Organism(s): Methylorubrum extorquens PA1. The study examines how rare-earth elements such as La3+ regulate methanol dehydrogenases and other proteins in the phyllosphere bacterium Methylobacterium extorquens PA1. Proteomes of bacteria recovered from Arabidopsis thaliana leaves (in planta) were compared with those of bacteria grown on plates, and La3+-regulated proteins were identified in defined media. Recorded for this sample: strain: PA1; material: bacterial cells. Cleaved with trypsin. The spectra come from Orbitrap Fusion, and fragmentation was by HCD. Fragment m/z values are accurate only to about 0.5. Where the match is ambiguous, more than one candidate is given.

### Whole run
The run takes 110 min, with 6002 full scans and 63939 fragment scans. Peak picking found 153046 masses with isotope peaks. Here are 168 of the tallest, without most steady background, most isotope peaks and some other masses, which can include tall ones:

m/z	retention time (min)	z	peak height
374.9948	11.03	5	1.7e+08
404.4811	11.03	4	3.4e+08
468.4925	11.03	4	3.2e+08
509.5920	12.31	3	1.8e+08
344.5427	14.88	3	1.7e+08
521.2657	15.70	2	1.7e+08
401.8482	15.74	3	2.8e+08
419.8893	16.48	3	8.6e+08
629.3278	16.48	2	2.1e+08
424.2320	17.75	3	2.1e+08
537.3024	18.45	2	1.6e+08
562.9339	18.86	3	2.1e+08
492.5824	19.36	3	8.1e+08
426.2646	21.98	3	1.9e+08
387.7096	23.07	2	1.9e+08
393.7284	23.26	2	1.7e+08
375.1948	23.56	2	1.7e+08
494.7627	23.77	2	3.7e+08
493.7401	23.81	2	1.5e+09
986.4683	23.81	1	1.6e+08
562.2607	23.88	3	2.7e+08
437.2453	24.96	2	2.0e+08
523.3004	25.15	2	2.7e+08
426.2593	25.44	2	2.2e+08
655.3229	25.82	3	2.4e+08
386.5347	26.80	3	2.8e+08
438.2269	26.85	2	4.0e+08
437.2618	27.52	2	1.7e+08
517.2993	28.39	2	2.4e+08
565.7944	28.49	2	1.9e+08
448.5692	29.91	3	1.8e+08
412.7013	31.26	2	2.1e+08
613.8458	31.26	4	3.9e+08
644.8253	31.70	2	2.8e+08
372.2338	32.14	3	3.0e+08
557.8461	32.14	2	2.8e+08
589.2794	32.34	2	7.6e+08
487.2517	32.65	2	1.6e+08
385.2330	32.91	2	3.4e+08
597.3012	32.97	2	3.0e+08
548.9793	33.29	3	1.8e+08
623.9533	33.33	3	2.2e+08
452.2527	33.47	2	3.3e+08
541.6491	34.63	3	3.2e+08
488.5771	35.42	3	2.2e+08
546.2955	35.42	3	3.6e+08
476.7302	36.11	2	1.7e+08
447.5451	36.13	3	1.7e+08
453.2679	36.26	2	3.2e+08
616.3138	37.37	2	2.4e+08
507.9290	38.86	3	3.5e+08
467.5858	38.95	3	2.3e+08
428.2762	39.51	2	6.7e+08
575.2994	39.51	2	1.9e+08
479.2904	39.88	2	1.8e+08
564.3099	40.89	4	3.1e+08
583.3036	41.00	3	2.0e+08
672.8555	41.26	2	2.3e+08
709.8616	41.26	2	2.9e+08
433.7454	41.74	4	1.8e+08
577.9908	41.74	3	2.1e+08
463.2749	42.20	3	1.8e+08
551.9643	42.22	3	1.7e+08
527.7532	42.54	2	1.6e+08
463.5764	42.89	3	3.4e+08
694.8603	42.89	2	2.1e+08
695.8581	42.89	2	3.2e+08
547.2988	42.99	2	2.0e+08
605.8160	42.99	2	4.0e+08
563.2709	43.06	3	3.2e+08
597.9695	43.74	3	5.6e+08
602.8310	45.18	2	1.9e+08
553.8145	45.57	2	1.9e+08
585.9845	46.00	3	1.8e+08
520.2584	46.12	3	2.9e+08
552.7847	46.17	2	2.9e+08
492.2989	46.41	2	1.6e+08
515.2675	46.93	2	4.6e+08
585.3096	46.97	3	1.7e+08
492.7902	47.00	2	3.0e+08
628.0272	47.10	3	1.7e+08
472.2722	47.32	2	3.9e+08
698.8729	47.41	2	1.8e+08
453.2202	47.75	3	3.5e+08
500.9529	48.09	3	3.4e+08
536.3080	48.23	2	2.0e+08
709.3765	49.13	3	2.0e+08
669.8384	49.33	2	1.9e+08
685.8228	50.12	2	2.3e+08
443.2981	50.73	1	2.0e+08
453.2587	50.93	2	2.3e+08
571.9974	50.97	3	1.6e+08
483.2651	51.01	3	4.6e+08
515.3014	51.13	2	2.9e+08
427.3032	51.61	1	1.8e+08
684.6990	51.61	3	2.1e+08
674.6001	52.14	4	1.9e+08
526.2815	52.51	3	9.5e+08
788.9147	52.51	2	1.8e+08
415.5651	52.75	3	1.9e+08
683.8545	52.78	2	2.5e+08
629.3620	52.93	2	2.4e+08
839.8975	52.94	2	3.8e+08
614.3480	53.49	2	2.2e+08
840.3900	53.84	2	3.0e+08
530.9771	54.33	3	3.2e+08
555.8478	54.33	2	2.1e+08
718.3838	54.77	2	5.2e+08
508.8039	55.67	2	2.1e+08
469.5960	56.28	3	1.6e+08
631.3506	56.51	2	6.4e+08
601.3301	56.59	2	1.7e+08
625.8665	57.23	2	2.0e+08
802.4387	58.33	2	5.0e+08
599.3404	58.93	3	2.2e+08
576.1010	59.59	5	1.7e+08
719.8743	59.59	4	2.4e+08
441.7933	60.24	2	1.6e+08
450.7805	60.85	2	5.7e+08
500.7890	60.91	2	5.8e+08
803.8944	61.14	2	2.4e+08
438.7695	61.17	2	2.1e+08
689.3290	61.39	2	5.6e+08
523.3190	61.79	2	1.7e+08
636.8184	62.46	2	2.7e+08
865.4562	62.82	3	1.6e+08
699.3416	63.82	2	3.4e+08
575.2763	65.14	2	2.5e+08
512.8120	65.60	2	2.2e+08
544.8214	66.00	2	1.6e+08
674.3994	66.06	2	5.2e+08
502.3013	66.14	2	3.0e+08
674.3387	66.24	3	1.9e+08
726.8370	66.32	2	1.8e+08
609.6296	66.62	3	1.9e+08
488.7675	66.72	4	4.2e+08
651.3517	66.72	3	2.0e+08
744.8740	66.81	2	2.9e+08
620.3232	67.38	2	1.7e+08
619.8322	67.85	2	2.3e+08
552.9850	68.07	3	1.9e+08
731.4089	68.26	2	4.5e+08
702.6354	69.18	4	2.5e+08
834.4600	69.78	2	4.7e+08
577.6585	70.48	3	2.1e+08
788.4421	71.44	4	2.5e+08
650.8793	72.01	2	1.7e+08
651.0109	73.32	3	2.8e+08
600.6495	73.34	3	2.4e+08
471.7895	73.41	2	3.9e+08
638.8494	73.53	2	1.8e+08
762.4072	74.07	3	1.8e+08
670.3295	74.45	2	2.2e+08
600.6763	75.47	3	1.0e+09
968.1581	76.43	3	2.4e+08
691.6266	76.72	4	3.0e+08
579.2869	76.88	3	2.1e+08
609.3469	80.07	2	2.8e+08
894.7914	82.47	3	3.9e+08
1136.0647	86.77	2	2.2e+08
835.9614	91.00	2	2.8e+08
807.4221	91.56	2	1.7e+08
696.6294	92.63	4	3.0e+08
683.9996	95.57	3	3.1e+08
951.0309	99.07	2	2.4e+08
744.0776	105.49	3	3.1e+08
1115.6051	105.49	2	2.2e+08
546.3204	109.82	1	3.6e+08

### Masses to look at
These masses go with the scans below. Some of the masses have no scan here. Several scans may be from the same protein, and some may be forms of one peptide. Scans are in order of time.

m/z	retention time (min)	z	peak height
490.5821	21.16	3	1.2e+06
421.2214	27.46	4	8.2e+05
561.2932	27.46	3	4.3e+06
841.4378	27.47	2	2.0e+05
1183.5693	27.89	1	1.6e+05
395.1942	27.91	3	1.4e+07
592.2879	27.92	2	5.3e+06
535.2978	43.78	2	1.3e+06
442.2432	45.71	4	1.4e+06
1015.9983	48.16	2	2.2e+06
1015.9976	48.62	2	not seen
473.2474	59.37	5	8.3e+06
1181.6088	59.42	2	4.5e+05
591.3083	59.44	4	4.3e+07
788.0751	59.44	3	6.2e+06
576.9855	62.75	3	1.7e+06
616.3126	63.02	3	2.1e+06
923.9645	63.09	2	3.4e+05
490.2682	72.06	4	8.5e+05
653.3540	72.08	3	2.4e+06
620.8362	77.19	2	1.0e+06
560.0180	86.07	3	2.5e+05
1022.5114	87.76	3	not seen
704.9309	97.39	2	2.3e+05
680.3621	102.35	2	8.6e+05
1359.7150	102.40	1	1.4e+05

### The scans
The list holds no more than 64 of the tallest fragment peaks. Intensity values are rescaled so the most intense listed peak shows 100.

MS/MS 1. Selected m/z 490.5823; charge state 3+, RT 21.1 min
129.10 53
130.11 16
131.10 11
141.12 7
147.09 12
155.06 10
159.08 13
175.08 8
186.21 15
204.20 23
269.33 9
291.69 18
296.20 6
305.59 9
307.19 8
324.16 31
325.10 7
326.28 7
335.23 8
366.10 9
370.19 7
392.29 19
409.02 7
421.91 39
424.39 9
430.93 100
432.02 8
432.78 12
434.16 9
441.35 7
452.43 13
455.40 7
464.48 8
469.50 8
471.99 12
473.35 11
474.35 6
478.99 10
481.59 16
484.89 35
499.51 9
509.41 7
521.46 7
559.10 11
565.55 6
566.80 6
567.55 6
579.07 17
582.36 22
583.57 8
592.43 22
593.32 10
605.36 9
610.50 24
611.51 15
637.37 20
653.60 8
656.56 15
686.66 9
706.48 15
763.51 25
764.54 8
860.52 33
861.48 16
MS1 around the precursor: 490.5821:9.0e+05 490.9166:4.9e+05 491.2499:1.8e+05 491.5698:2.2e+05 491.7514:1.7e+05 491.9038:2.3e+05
Assignment: GTKWHPGTNVGMGK (0.99)
Matched peaks: y1 at 147.09 | y2 at 204.20 | y3 at 335.23 | y4 at 392.29 | y6 at 605.36 | y7 at 706.48 | y8 at 763.51 | y9 at 860.52 | y9++ at 430.93 | y10++ at 499.51 | y12++ at 656.56 | y13+++ at 471.99 | b4 at 473.35 | b5 at 610.50 | y1-H2O at 129.10 | y2-H2O at 186.21 | y9-H2O++ at 421.91 | b2-H2O at 141.12 | b3-H2O at 269.33 | b4-H2O at 455.40 | b8-H2O++ at 424.39 | a5 at 582.36 | y11++ or b5-H2O at 592.43 | precursor-H2O+++ at 484.89 | y9 M+1 at 861.48

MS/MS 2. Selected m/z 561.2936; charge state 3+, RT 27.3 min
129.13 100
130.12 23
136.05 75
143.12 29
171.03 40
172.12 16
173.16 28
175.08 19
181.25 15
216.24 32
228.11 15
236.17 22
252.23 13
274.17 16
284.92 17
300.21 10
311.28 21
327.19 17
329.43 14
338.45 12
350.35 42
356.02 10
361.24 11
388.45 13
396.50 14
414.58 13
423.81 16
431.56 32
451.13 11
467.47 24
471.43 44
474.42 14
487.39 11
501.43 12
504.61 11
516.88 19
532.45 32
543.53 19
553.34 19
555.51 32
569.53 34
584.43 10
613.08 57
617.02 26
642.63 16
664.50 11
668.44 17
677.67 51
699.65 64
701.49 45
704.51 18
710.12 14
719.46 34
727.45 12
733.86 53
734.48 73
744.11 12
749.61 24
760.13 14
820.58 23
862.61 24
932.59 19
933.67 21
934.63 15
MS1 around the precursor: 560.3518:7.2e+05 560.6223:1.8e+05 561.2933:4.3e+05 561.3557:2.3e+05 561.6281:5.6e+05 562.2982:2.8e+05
Assignment: SKLESGFAYGGNPAKR (0.99)
Matched peaks: y4 at 471.43 | y6 at 642.63 | y7 at 699.65 | y7++ at 350.35 | y8 at 862.61 | y9 at 933.67 | y9++ at 467.47 | y11++ at 569.53 | y12++ at 613.08 | y13++ at 677.67 | y14++ at 733.86 | b2 at 216.24 | b3 at 329.43 | b7 at 749.61 | b8 at 820.58 | b6-H2O at 584.43 | precursor-H2O+++ at 555.51 | imm. Y at 136.05 | y9 M+1 at 934.63

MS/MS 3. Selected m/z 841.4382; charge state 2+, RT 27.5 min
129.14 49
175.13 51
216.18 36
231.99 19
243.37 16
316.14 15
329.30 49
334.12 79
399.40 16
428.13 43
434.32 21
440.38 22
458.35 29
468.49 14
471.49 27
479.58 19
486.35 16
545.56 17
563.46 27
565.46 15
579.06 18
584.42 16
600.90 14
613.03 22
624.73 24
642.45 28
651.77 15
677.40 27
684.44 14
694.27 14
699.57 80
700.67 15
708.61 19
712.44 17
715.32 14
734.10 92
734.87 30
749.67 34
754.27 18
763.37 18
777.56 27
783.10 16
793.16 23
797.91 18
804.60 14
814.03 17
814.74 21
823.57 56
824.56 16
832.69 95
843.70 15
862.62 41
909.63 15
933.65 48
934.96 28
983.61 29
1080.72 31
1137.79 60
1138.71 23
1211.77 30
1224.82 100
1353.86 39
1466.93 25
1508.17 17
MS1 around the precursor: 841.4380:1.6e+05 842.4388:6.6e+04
The same neutral mass as scan 2, at another charge and at about the same time. Shared peaks include that scan's y4, y6, y7, y8, y9, y12++, y13++ and y14++.
Assignment: SKLESGFAYGGNPAKR (0.99)
Matched peaks: y1 at 175.13 | y4 at 471.49 | y6 at 642.45 | y7 at 699.57 | y8 at 862.62 | y9 at 933.65 | y10 at 1080.72 | y11 at 1137.79 | y12 at 1224.82 | y12++ at 613.03 | y13 at 1353.86 | y13++ at 677.40 | y14 at 1466.93 | y14++ at 734.10 | b2 at 216.18 | b3 at 329.30 | b4 at 458.35 | b5 at 545.56 | b7 at 749.67 | b9 at 983.61 | b12 at 1211.77 | b4-H2O at 440.38 | b6-H2O at 584.42 | precursor-H2O++ at 832.69 | y7 M+1 at 700.67 | y11 M+1 at 1138.71

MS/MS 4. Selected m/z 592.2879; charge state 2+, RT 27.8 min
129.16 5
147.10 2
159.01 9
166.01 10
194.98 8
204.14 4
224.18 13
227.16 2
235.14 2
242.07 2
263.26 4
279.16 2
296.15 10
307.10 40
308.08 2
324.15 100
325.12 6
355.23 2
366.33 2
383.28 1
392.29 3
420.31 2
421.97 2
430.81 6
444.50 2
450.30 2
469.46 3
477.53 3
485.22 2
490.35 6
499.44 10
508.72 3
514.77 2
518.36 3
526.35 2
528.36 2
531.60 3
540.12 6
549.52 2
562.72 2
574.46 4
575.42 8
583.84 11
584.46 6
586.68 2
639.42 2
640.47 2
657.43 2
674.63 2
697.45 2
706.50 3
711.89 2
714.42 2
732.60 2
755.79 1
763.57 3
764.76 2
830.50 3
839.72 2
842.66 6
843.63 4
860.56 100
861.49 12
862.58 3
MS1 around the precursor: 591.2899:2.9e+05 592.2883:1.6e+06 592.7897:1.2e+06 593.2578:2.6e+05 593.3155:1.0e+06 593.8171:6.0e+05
Against scan 1, this peptide measures about 286.16 Da lighter. Recurring here: that scan's y1, y2, y4, y7, y8, y9, y9++ and y10++. Shifted by that mass: scan 1's b5 to 324.15 (b2 here).
Assignment: WHPGTNVGMGK (0.99)
Matched peaks: y1 at 147.10 | y2 at 204.14 | y4 at 392.29 | y7 at 706.50 | y8 at 763.57 | y9 at 860.56 | y9++ at 430.81 | y10++ at 499.44 | b2 at 324.15 | y1-H2O at 129.16 | a2 at 296.15 | y8 M+1 at 764.76 | y9 M+1 at 861.49

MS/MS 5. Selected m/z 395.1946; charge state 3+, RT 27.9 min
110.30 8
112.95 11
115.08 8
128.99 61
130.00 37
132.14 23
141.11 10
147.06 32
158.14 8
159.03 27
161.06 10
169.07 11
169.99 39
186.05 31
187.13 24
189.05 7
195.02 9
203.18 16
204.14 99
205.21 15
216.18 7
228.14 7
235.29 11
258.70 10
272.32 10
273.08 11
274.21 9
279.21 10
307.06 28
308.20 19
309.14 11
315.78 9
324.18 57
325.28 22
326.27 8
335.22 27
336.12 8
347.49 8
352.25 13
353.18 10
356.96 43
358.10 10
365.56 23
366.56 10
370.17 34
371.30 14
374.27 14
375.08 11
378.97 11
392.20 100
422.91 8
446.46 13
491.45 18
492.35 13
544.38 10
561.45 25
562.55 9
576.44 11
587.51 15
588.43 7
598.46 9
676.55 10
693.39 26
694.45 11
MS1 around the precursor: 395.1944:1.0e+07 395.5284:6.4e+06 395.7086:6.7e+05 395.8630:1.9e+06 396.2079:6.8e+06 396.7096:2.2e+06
Same neutral mass as scan 4, at another charge and at about the same time. Recurring here: that scan's b2, y1, y2 and y4.
Assignment: WHPGTNVGMGK (0.99)
Matched peaks: y1 at 147.06 | y2 at 204.14 | y3 at 335.22 | y4 at 392.20 | b2 at 324.18 | b6 at 693.39 | b6++ at 347.49 | imm. H at 110.30 | b6 M+1 at 694.45

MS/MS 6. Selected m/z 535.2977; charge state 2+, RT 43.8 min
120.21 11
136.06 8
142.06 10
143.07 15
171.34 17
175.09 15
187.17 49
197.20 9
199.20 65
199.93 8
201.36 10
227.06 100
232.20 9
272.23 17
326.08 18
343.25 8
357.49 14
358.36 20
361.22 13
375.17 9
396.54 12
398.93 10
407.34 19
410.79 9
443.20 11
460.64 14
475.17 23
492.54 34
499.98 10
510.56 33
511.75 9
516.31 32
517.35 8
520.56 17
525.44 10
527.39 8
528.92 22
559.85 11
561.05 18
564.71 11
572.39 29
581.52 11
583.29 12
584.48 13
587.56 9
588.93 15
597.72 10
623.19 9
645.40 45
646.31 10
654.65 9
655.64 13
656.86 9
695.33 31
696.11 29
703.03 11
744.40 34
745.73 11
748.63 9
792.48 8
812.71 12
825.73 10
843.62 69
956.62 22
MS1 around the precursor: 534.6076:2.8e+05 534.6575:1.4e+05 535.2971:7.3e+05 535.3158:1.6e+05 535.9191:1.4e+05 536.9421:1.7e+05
Assignment: ILVVEDEPR (0.99)
Matched peaks: y1 at 175.09 | y2 at 272.23 | y4 at 516.31 | y5 at 645.40 | y6 at 744.40 | y7 at 843.62 | y8 at 956.62 | b2 at 227.06 | b4-H2O at 407.34 | a2 at 199.20 | y4 M+1 at 517.35 | y5 M+1 at 646.31

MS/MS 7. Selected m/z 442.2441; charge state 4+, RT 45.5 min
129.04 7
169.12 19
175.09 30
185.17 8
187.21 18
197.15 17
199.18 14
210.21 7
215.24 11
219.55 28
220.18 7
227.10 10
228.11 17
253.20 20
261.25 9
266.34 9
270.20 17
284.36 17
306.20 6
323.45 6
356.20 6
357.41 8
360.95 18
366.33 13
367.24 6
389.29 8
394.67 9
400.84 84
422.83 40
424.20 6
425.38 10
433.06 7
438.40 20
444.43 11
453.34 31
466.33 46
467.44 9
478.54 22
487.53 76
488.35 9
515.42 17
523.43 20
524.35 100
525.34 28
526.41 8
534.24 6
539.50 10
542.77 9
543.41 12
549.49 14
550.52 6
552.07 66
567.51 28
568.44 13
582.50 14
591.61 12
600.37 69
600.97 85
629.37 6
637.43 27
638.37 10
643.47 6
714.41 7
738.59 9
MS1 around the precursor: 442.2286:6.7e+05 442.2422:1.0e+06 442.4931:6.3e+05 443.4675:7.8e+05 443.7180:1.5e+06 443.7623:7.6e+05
Assignment: LRPVTPEELAERAER (0.99)
Matched peaks: y1 at 175.09 | y4++ at 266.34 | y6++ at 366.33 | y7++ at 422.83 | y8++ at 487.53 | y9++ at 552.07 | y10++ at 600.37 | y10+++ at 400.84 | b2 at 270.20 | b4 at 466.33 | b5 at 567.51 | b5++ at 284.36 | y5-NH3 at 643.47 | y6-NH3 at 714.41 | b2-NH3 at 253.20 | b4 M+1 at 467.44 | b5 M+1 at 568.44

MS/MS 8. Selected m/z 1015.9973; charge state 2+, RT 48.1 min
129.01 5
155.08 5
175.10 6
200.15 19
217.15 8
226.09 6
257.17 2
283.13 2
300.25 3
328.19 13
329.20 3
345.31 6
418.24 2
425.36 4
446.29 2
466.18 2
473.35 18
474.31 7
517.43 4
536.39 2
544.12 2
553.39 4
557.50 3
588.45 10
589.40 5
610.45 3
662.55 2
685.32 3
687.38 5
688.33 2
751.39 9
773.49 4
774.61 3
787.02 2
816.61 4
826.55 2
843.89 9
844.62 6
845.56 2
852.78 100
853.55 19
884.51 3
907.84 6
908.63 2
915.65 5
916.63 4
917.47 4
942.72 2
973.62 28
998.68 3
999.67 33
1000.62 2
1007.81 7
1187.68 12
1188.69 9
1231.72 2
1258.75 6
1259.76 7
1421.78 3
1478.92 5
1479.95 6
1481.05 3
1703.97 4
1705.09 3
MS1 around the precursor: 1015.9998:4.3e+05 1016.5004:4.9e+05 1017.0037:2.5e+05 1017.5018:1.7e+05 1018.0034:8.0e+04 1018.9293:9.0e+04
Assignment: AGAQPQGYAGSQVEVDQGLR (0.99)
Matched peaks: y1 at 175.10 | y3 at 345.31 | y4 at 473.35 | y5 at 588.45 | y6 at 687.38 | y8 at 915.65 | y11 at 1187.68 | y12 at 1258.75 | y13 at 1421.78 | y14 at 1478.92 | y16 at 1703.97 | y16++ at 852.78 | b2 at 129.01 | b3 at 200.15 | b4 at 328.19 | b5 at 425.36 | b6 at 553.39 | b7 at 610.45 | b8 at 773.49 | b6-NH3 at 536.39 | b9-H2O at 826.55 | b10-NH3 at 884.51 | a4 at 300.25 | y4 M+1 at 474.31 | y5 M+1 at 589.40 | y6 M+1 at 688.33 | y11 M+1 at 1188.69 | y16 M+1 at 1705.09

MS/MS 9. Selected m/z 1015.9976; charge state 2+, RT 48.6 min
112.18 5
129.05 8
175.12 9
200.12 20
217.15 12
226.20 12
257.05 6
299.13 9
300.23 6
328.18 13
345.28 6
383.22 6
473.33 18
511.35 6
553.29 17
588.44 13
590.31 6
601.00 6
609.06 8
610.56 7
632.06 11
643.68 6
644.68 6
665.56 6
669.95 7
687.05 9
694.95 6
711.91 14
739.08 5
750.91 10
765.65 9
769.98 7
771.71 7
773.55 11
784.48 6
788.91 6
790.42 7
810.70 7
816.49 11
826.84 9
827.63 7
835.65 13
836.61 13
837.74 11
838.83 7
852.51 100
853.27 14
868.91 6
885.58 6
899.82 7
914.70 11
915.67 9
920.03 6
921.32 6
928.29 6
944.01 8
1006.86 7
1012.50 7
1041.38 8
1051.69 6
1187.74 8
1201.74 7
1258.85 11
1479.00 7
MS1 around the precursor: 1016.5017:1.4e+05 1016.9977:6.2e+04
The same precursor as scan 8. Recurring here: that scan's b8, y1, y3, y4, y5, y11, y12 and y16++.
Assignment: AGAQPQGYAGSQVEVDQGLR (0.99)
Matched peaks: y1 at 175.12 | y3 at 345.28 | y4 at 473.33 | y5 at 588.44 | y7 at 816.49 | y11 at 1187.74 | y12 at 1258.85 | y16++ at 852.51 | b2 at 129.05 | b3 at 200.12 | b4 at 328.18 | b6 at 553.29 | b8 at 773.55

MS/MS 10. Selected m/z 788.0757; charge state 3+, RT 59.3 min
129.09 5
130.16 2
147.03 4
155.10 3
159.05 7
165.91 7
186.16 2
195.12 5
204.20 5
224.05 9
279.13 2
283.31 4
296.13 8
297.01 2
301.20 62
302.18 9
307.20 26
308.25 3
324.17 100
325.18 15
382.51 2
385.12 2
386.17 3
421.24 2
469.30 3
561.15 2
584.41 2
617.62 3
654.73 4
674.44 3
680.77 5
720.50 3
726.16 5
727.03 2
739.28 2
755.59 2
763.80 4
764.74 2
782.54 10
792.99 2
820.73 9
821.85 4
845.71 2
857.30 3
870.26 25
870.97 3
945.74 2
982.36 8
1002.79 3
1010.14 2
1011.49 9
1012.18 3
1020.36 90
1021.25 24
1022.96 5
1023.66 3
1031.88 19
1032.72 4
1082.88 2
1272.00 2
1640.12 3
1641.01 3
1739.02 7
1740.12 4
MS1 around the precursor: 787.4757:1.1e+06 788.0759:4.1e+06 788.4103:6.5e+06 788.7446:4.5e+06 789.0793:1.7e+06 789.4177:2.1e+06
Against scan 5, the neutral mass is about 1178.64 Da heavier. Recurring here: that scan's b2, y1 and y2.
Assignment: WHPGTNVGMGKDHTLFALVPGK (0.90)
Matched peaks: y1 at 147.03 | y2 at 204.20 | y3 at 301.20 | y6 at 584.41 | y9 at 945.74 | y20++ at 1020.36 | b2 at 324.17 | b3 at 421.24 | b19++ at 1031.88 | y1-H2O at 129.09 | y2-H2O at 186.16 | b2-NH3 at 307.20 | a2 at 296.13 | y20-H2O++ or y20-NH3++ at 1011.49 | precursor-H2O+++ at 782.54

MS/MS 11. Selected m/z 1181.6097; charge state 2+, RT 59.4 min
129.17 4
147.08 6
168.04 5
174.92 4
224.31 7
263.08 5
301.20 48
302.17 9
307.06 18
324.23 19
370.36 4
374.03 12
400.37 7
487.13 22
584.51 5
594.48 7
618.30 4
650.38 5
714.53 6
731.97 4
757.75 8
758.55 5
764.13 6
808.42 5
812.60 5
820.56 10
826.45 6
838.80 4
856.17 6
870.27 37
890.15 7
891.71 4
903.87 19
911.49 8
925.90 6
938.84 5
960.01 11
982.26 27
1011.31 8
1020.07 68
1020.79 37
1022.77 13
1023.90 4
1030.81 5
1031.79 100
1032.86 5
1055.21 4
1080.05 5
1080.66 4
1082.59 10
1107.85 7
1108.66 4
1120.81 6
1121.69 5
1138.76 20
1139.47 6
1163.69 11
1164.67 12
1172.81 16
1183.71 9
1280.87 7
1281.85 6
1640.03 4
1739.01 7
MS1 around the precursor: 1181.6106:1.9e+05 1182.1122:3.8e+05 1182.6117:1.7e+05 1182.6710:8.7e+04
Same neutral mass as scan 10, in a different charge state and at about the same time. Recurring here: that scan's b2, b19++, y1, y3, y6 and y20++.
Assignment: WHPGTNVGMGKDHTLFALVPGK (0.90)
Matched peaks: y1 at 147.08 | y3 at 301.20 | y4 at 400.37 | y6 at 584.51 | y10 at 1082.59 | y14++ at 757.75 | y20++ at 1020.07 | b2 at 324.23 | b18++ at 982.26 | b19++ at 1031.79 | y1-H2O at 129.17 | y7-NH3 at 714.53 | b2-NH3 at 307.06 | b19-H2O++ at 1022.77 | precursor-H2O++ at 1172.81

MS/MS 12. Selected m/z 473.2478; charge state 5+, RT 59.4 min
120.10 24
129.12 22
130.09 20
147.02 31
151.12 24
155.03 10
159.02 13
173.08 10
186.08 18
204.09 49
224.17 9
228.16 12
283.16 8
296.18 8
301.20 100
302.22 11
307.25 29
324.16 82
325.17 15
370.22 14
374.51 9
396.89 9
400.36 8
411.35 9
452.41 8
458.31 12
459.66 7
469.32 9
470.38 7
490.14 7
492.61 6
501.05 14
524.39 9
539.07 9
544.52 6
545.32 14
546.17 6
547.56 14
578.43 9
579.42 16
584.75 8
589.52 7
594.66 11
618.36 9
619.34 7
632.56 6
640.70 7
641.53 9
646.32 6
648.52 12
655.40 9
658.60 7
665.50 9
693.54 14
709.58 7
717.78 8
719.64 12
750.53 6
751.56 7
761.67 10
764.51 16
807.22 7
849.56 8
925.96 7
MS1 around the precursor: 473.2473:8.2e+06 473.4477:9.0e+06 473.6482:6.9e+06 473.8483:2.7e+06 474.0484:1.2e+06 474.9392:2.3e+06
The same neutral mass as scan 11, in a different charge state and at about the same time. Recurring here: that scan's b2, y1, y3 and y4.
Assignment: WHPGTNVGMGKDHTLFALVPGK (0.99)
Matched peaks: y1 at 147.02 | y2 at 204.09 | y3 at 301.20 | y3++ at 151.12 | y4 at 400.36 | b2 at 324.16 | b5 at 579.42 | b7++ at 396.89 | b8 at 849.56 | b12++ at 640.70 | b13++ at 709.58 | y1-H2O at 129.12 | y2-H2O at 186.08 | y3-H2O at 283.16 | a2 at 296.18 | imm. F at 120.10 | imm. W at 159.02

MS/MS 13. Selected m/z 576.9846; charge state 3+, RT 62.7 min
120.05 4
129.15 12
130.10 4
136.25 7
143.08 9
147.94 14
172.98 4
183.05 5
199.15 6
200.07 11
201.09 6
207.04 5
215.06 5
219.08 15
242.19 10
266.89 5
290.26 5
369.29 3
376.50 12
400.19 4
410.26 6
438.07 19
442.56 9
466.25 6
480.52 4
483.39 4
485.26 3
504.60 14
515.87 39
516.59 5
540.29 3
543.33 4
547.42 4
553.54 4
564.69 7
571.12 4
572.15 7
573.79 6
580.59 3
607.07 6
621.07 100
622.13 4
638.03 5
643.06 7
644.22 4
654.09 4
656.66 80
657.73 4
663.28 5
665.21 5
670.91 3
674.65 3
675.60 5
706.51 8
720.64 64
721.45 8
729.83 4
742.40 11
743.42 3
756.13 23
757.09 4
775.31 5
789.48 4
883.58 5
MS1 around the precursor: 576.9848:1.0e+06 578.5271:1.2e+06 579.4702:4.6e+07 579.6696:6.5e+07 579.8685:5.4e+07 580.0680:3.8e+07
Assignment: RGRDFVTVVPLAQAAE (0.99)
Matched peaks: y1 at 147.94 | y2 at 219.08 | y3 at 290.26 | b4 at 485.26 | b8++ at 466.25 | b9++ at 515.87 | b10+++ at 376.50 | b11++ at 621.07 | b12++ at 656.66 | b12+++ at 438.07 | b13++ at 720.64 | b14++ at 756.13 | b14+++ at 504.60 | y4-H2O at 400.19 | a1 at 129.15 | imm. F at 120.05

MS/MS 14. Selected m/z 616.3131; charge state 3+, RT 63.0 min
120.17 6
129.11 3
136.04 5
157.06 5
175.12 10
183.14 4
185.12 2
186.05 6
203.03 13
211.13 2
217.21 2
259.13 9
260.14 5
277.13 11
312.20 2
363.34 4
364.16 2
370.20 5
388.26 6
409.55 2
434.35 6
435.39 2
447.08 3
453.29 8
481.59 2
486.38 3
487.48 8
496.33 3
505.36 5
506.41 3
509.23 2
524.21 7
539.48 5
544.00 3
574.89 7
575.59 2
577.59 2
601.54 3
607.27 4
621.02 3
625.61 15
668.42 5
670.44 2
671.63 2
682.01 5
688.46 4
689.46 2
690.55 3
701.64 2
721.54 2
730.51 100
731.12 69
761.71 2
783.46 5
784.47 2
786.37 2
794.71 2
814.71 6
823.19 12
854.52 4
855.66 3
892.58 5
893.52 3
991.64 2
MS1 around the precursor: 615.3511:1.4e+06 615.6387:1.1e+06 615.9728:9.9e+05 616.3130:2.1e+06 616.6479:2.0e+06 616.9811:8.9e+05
Assignment: SDGQPITAGDRFWLGAR (0.99)
Matched peaks: y1 at 175.12 | y7++ at 453.29 | y9++ at 539.48 | y10++ at 574.89 | y11++ at 625.61 | y12++ at 682.01 | y13++ at 730.51 | y15++ at 823.19 | b2 at 203.03 | b4 at 388.26 | b2-H2O at 185.12 | b4-H2O at 370.20 | imm. F at 120.17

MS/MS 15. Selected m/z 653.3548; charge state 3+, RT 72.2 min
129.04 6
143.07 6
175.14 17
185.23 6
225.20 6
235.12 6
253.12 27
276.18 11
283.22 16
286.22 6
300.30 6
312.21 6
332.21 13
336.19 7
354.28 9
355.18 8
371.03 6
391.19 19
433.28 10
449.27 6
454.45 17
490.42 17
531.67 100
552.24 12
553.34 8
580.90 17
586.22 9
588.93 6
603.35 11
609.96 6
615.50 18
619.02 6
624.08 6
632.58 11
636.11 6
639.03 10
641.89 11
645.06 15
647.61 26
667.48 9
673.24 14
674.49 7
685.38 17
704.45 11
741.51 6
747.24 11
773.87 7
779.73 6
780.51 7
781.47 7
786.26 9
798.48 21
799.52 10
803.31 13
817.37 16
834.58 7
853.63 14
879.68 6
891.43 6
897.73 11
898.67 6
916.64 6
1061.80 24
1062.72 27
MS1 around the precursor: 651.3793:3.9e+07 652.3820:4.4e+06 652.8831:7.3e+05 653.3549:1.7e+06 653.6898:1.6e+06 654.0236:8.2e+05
Assignment: DHTLFALVPGKVQFETR (0.99)
Matched peaks: y1 at 175.14 | y2 at 276.18 | y4 at 552.24 | y7++ at 454.45 | y9++ at 531.67 | y10++ at 580.90 | y12++ at 673.24 | y14++ at 803.31 | y15++ at 853.63 | b2 at 253.12 | b3 at 354.28 | b6 at 685.38 | b7 at 798.48 | b2-H2O at 235.12 | b3-H2O at 336.19 | b7-H2O at 780.51 | precursor-H2O+++ at 647.61 | b7 M+1 at 799.52

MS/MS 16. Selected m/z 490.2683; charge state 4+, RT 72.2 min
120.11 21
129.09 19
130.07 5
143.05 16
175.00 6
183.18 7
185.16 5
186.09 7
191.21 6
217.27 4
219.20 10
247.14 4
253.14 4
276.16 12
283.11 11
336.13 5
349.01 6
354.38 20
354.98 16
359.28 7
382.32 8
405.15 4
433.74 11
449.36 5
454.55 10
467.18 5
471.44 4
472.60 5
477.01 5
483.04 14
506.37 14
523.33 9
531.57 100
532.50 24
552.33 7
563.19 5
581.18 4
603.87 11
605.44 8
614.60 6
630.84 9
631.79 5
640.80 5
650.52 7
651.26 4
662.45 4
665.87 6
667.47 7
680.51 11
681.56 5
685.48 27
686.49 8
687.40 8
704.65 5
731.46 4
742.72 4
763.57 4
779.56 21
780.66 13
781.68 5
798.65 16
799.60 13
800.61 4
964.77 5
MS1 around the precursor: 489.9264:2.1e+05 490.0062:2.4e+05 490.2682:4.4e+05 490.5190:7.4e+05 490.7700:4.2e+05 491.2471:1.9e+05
Same neutral mass as scan 15, at another charge and at about the same time. Shared peaks include scan 15's b3, b6, b7, y2, y4, y7++, y9++ and y10++.
Assignment: DHTLFALVPGKVQFETR (0.99)
Matched peaks: y2 at 276.16 | y4 at 552.33 | y5 at 680.51 | y6 at 779.56 | y7++ at 454.55 | y8 at 964.77 | y8++ at 483.04 | y9++ at 531.57 | y9+++ at 354.98 | y10++ at 581.18 | b2 at 253.14 | b3 at 354.38 | b5 at 614.60 | b6 at 685.48 | b7 at 798.65 | y5-H2O at 662.45 | b6-H2O at 667.47 | imm. F at 120.11 | y5 M+1 at 681.56 | b6 M+1 at 686.49 | y6 M+1 at 780.66

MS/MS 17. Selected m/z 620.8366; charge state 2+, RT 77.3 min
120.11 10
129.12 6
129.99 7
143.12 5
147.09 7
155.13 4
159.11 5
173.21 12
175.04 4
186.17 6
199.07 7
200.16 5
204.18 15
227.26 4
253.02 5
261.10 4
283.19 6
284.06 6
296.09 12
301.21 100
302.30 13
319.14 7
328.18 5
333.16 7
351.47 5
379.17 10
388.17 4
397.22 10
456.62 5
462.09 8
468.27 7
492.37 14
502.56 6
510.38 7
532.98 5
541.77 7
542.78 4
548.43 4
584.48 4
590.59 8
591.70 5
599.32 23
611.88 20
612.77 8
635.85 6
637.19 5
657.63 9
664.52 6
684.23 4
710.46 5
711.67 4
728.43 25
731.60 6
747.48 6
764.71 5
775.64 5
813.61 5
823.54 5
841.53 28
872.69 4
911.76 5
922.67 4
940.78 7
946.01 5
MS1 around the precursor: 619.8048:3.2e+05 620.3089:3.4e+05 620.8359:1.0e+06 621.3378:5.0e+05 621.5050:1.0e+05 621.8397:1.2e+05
Relative to scan 12, this peptide measures about 1121.54 Da lighter. The peaks in common include scan 12's y1, y2 and y3.
Assignment: (carb)-DHTLFALVPGK (0.90)
Matched peaks: y1 at 147.09 | y2 at 204.18 | y3 at 301.21 | y6 at 584.48 | y7 at 731.60 | b1 at 159.11 | b2 at 296.09 | b3 at 397.22 | b4 at 510.38 | b6 at 728.43 | b7 at 841.53 | y2-H2O at 186.17 | b3-H2O at 379.17 | b4-H2O at 492.37 | b6-H2O at 710.46 | b7-H2O at 823.54 | precursor-H2O++ at 611.88 | imm. F at 120.11

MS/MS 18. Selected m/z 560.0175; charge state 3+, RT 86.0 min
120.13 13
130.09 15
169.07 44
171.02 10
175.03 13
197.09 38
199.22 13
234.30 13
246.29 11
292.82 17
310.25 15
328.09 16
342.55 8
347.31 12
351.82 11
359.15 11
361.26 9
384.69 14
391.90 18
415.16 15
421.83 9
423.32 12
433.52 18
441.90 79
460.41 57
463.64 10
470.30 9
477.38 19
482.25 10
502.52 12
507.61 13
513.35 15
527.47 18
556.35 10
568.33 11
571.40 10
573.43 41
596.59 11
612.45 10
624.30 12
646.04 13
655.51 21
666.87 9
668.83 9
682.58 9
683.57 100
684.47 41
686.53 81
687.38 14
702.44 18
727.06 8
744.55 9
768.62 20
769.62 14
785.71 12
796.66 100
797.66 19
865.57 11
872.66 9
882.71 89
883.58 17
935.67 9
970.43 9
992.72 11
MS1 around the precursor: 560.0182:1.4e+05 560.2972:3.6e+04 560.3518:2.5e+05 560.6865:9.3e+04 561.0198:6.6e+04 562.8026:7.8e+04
Assignment: LRGADVALPVLILTAR (0.99)
Matched peaks: y2 at 246.29 | y3 at 347.31 | y4 at 460.41 | y5 at 573.43 | y6 at 686.53 | y7 at 785.71 | y8 at 882.71 | y8++ at 441.90 | b5 at 513.35 | b6 at 612.45 | b7 at 683.57 | b7++ at 342.55 | b8 at 796.66 | b10 at 992.72 | b3-NH3 at 310.25 | a7 at 655.51 | b7 M+1 at 684.47 | y6 M+1 at 687.38 | b8 M+1 at 797.66 | y8 M+1 at 883.58

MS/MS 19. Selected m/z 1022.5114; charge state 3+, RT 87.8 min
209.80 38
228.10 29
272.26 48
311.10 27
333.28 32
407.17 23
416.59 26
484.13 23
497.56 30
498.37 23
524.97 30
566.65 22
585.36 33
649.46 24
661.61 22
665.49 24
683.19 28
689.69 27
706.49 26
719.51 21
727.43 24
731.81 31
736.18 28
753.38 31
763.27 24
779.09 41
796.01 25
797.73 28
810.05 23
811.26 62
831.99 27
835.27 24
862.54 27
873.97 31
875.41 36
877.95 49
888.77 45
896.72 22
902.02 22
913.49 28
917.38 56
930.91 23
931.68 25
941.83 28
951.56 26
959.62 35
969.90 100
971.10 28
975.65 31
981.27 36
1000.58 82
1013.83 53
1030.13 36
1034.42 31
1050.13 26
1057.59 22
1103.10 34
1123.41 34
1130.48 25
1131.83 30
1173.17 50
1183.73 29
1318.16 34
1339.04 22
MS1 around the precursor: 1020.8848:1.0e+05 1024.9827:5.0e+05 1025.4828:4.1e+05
Assignment: no peptide assigned

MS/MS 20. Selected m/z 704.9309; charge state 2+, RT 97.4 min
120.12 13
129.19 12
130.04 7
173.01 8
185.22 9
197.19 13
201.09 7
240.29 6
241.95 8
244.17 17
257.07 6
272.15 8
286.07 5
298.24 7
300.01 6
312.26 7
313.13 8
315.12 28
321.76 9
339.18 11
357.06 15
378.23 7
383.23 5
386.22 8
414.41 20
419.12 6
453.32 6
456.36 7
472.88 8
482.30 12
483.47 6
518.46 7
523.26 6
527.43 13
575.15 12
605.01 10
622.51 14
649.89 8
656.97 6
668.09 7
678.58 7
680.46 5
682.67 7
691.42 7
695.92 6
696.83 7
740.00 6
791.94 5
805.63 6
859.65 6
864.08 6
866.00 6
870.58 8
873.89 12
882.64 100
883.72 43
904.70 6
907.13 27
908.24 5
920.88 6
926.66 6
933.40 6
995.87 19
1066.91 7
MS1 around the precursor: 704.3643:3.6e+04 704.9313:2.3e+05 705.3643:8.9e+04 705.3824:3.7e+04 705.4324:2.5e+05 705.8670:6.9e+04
Assignment: GADVALPVLILTAR (0.40); else something unlisted (0.60)
Matched peaks: y8 at 882.64 | y9 at 995.87 | y10 at 1066.91 | b2 at 129.19 | b3 at 244.17 | b5 at 414.41 | b6 at 527.43 | y8 M+1 at 883.72

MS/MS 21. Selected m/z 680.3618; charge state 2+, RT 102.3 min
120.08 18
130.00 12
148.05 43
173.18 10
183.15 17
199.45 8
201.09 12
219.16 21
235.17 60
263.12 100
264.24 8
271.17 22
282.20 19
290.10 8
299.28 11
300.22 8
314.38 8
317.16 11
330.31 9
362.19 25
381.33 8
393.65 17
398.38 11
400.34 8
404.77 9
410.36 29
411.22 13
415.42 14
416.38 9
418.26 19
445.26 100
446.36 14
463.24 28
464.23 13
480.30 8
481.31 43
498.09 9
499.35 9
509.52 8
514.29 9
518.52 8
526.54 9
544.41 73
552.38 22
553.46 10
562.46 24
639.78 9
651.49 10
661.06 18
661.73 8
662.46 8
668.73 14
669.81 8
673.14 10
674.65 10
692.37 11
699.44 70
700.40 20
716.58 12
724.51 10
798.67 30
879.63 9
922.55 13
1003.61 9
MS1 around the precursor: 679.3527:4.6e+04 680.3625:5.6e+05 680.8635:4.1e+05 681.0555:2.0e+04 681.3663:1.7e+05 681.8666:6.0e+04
Compared with scan 13, the neutral mass is about 369.22 Da lighter. Shared peaks include that scan's y1, y2 and y3.
Assignment: DFVTVVPLAQAAE (0.99)
Matched peaks: y1 at 148.05 | y2 at 219.16 | y3 at 290.10 | y4 at 418.26 | y7 at 699.44 | y8 at 798.67 | b2 at 263.12 | b3 at 362.19 | b4 at 463.24 | b5 at 562.46 | y2-H2O at 201.09 | y4-H2O at 400.34 | b4-H2O at 445.26 | b5-H2O at 544.41 | a2 at 235.17 | imm. F at 120.08 | b4-H2O M+1 at 446.36 | y7 M+1 at 700.40

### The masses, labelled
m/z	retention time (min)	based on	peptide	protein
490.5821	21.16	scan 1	GTKWHPGTNVGMGK	rpmA
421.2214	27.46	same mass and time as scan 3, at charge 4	SKLESGFAYGGNPAKR	Gamma carbonic anhydrase family protein (A0A2N9AUV5)
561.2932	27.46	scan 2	SKLESGFAYGGNPAKR	Gamma carbonic anhydrase family protein (A0A2N9AUV5)
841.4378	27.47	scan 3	SKLESGFAYGGNPAKR	Gamma carbonic anhydrase family protein (A0A2N9AUV5)
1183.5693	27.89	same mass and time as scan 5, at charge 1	WHPGTNVGMGK	rpmA
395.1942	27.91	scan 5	WHPGTNVGMGK	rpmA
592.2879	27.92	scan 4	WHPGTNVGMGK	rpmA
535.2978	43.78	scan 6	ILVVEDEPR	DNA-binding response regulator (A0A1S1NVK1)
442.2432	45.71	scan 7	LRPVTPEELAERAER	Gamma carbonic anhydrase family protein (A0A2N9AUV5)
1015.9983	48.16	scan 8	AGAQPQGYAGSQVEVDQGLR	Bax inhibitor-1/YccA family protein (A0AAX3WLC9)
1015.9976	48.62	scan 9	AGAQPQGYAGSQVEVDQGLR	Bax inhibitor-1/YccA family protein (A0AAX3WLC9)
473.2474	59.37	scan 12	WHPGTNVGMGKDHTLFALVPGK	rpmA
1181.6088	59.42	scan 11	WHPGTNVGMGKDHTLFALVPGK	rpmA
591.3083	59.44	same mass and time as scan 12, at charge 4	WHPGTNVGMGKDHTLFALVPGK	rpmA
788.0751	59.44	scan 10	WHPGTNVGMGKDHTLFALVPGK	rpmA
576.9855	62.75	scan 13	RGRDFVTVVPLAQAAE	rpmA
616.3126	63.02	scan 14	SDGQPITAGDRFWLGAR	Gamma carbonic anhydrase family protein (A0A2N9AUV5)
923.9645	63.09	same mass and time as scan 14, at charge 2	SDGQPITAGDRFWLGAR	Gamma carbonic anhydrase family protein (A0A2N9AUV5)
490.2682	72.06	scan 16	DHTLFALVPGKVQFETR	rpmA
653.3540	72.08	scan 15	DHTLFALVPGKVQFETR	rpmA
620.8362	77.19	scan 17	(carb)-DHTLFALVPGK	rpmA
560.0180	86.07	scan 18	LRGADVALPVLILTAR	DNA-binding response regulator (A0A1S1NVK1)
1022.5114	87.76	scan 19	no label	-
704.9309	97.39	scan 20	GADVALPVLILTAR (only a guess)	DNA-binding response regulator (A0A1S1NVK1), if the peptide is right
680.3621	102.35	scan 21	DFVTVVPLAQAAE	rpmA
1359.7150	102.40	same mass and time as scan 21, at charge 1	DFVTVVPLAQAAE	rpmA

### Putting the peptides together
- Scans 1, 4, 5, 10, 11, 12, 13, 15, 16, 17 and 21: 7 peptides of Large ribosomal subunit protein bL27 (rpmA, A9VYM7, Methylorubrum extorquens). These scans cover residues 42-88 of its 88 residues.
- Scans 2, 3, 7 and 14: 3 peptides of Gamma carbonic anhydrase family protein (KEC54_08705, A0A2N9AUV5, Methylorubrum extorquens). These scans cover residues 49-65 and 130-160 of its 340 residues.
- Scans 6 and 18: 2 peptides of DNA-binding response regulator (BK022_26600, A0A1S1NVK1, Methylorubrum extorquens). These scans cover residues 3-11 and 66-81 of its 221 residues. Scan 20 may belong here too.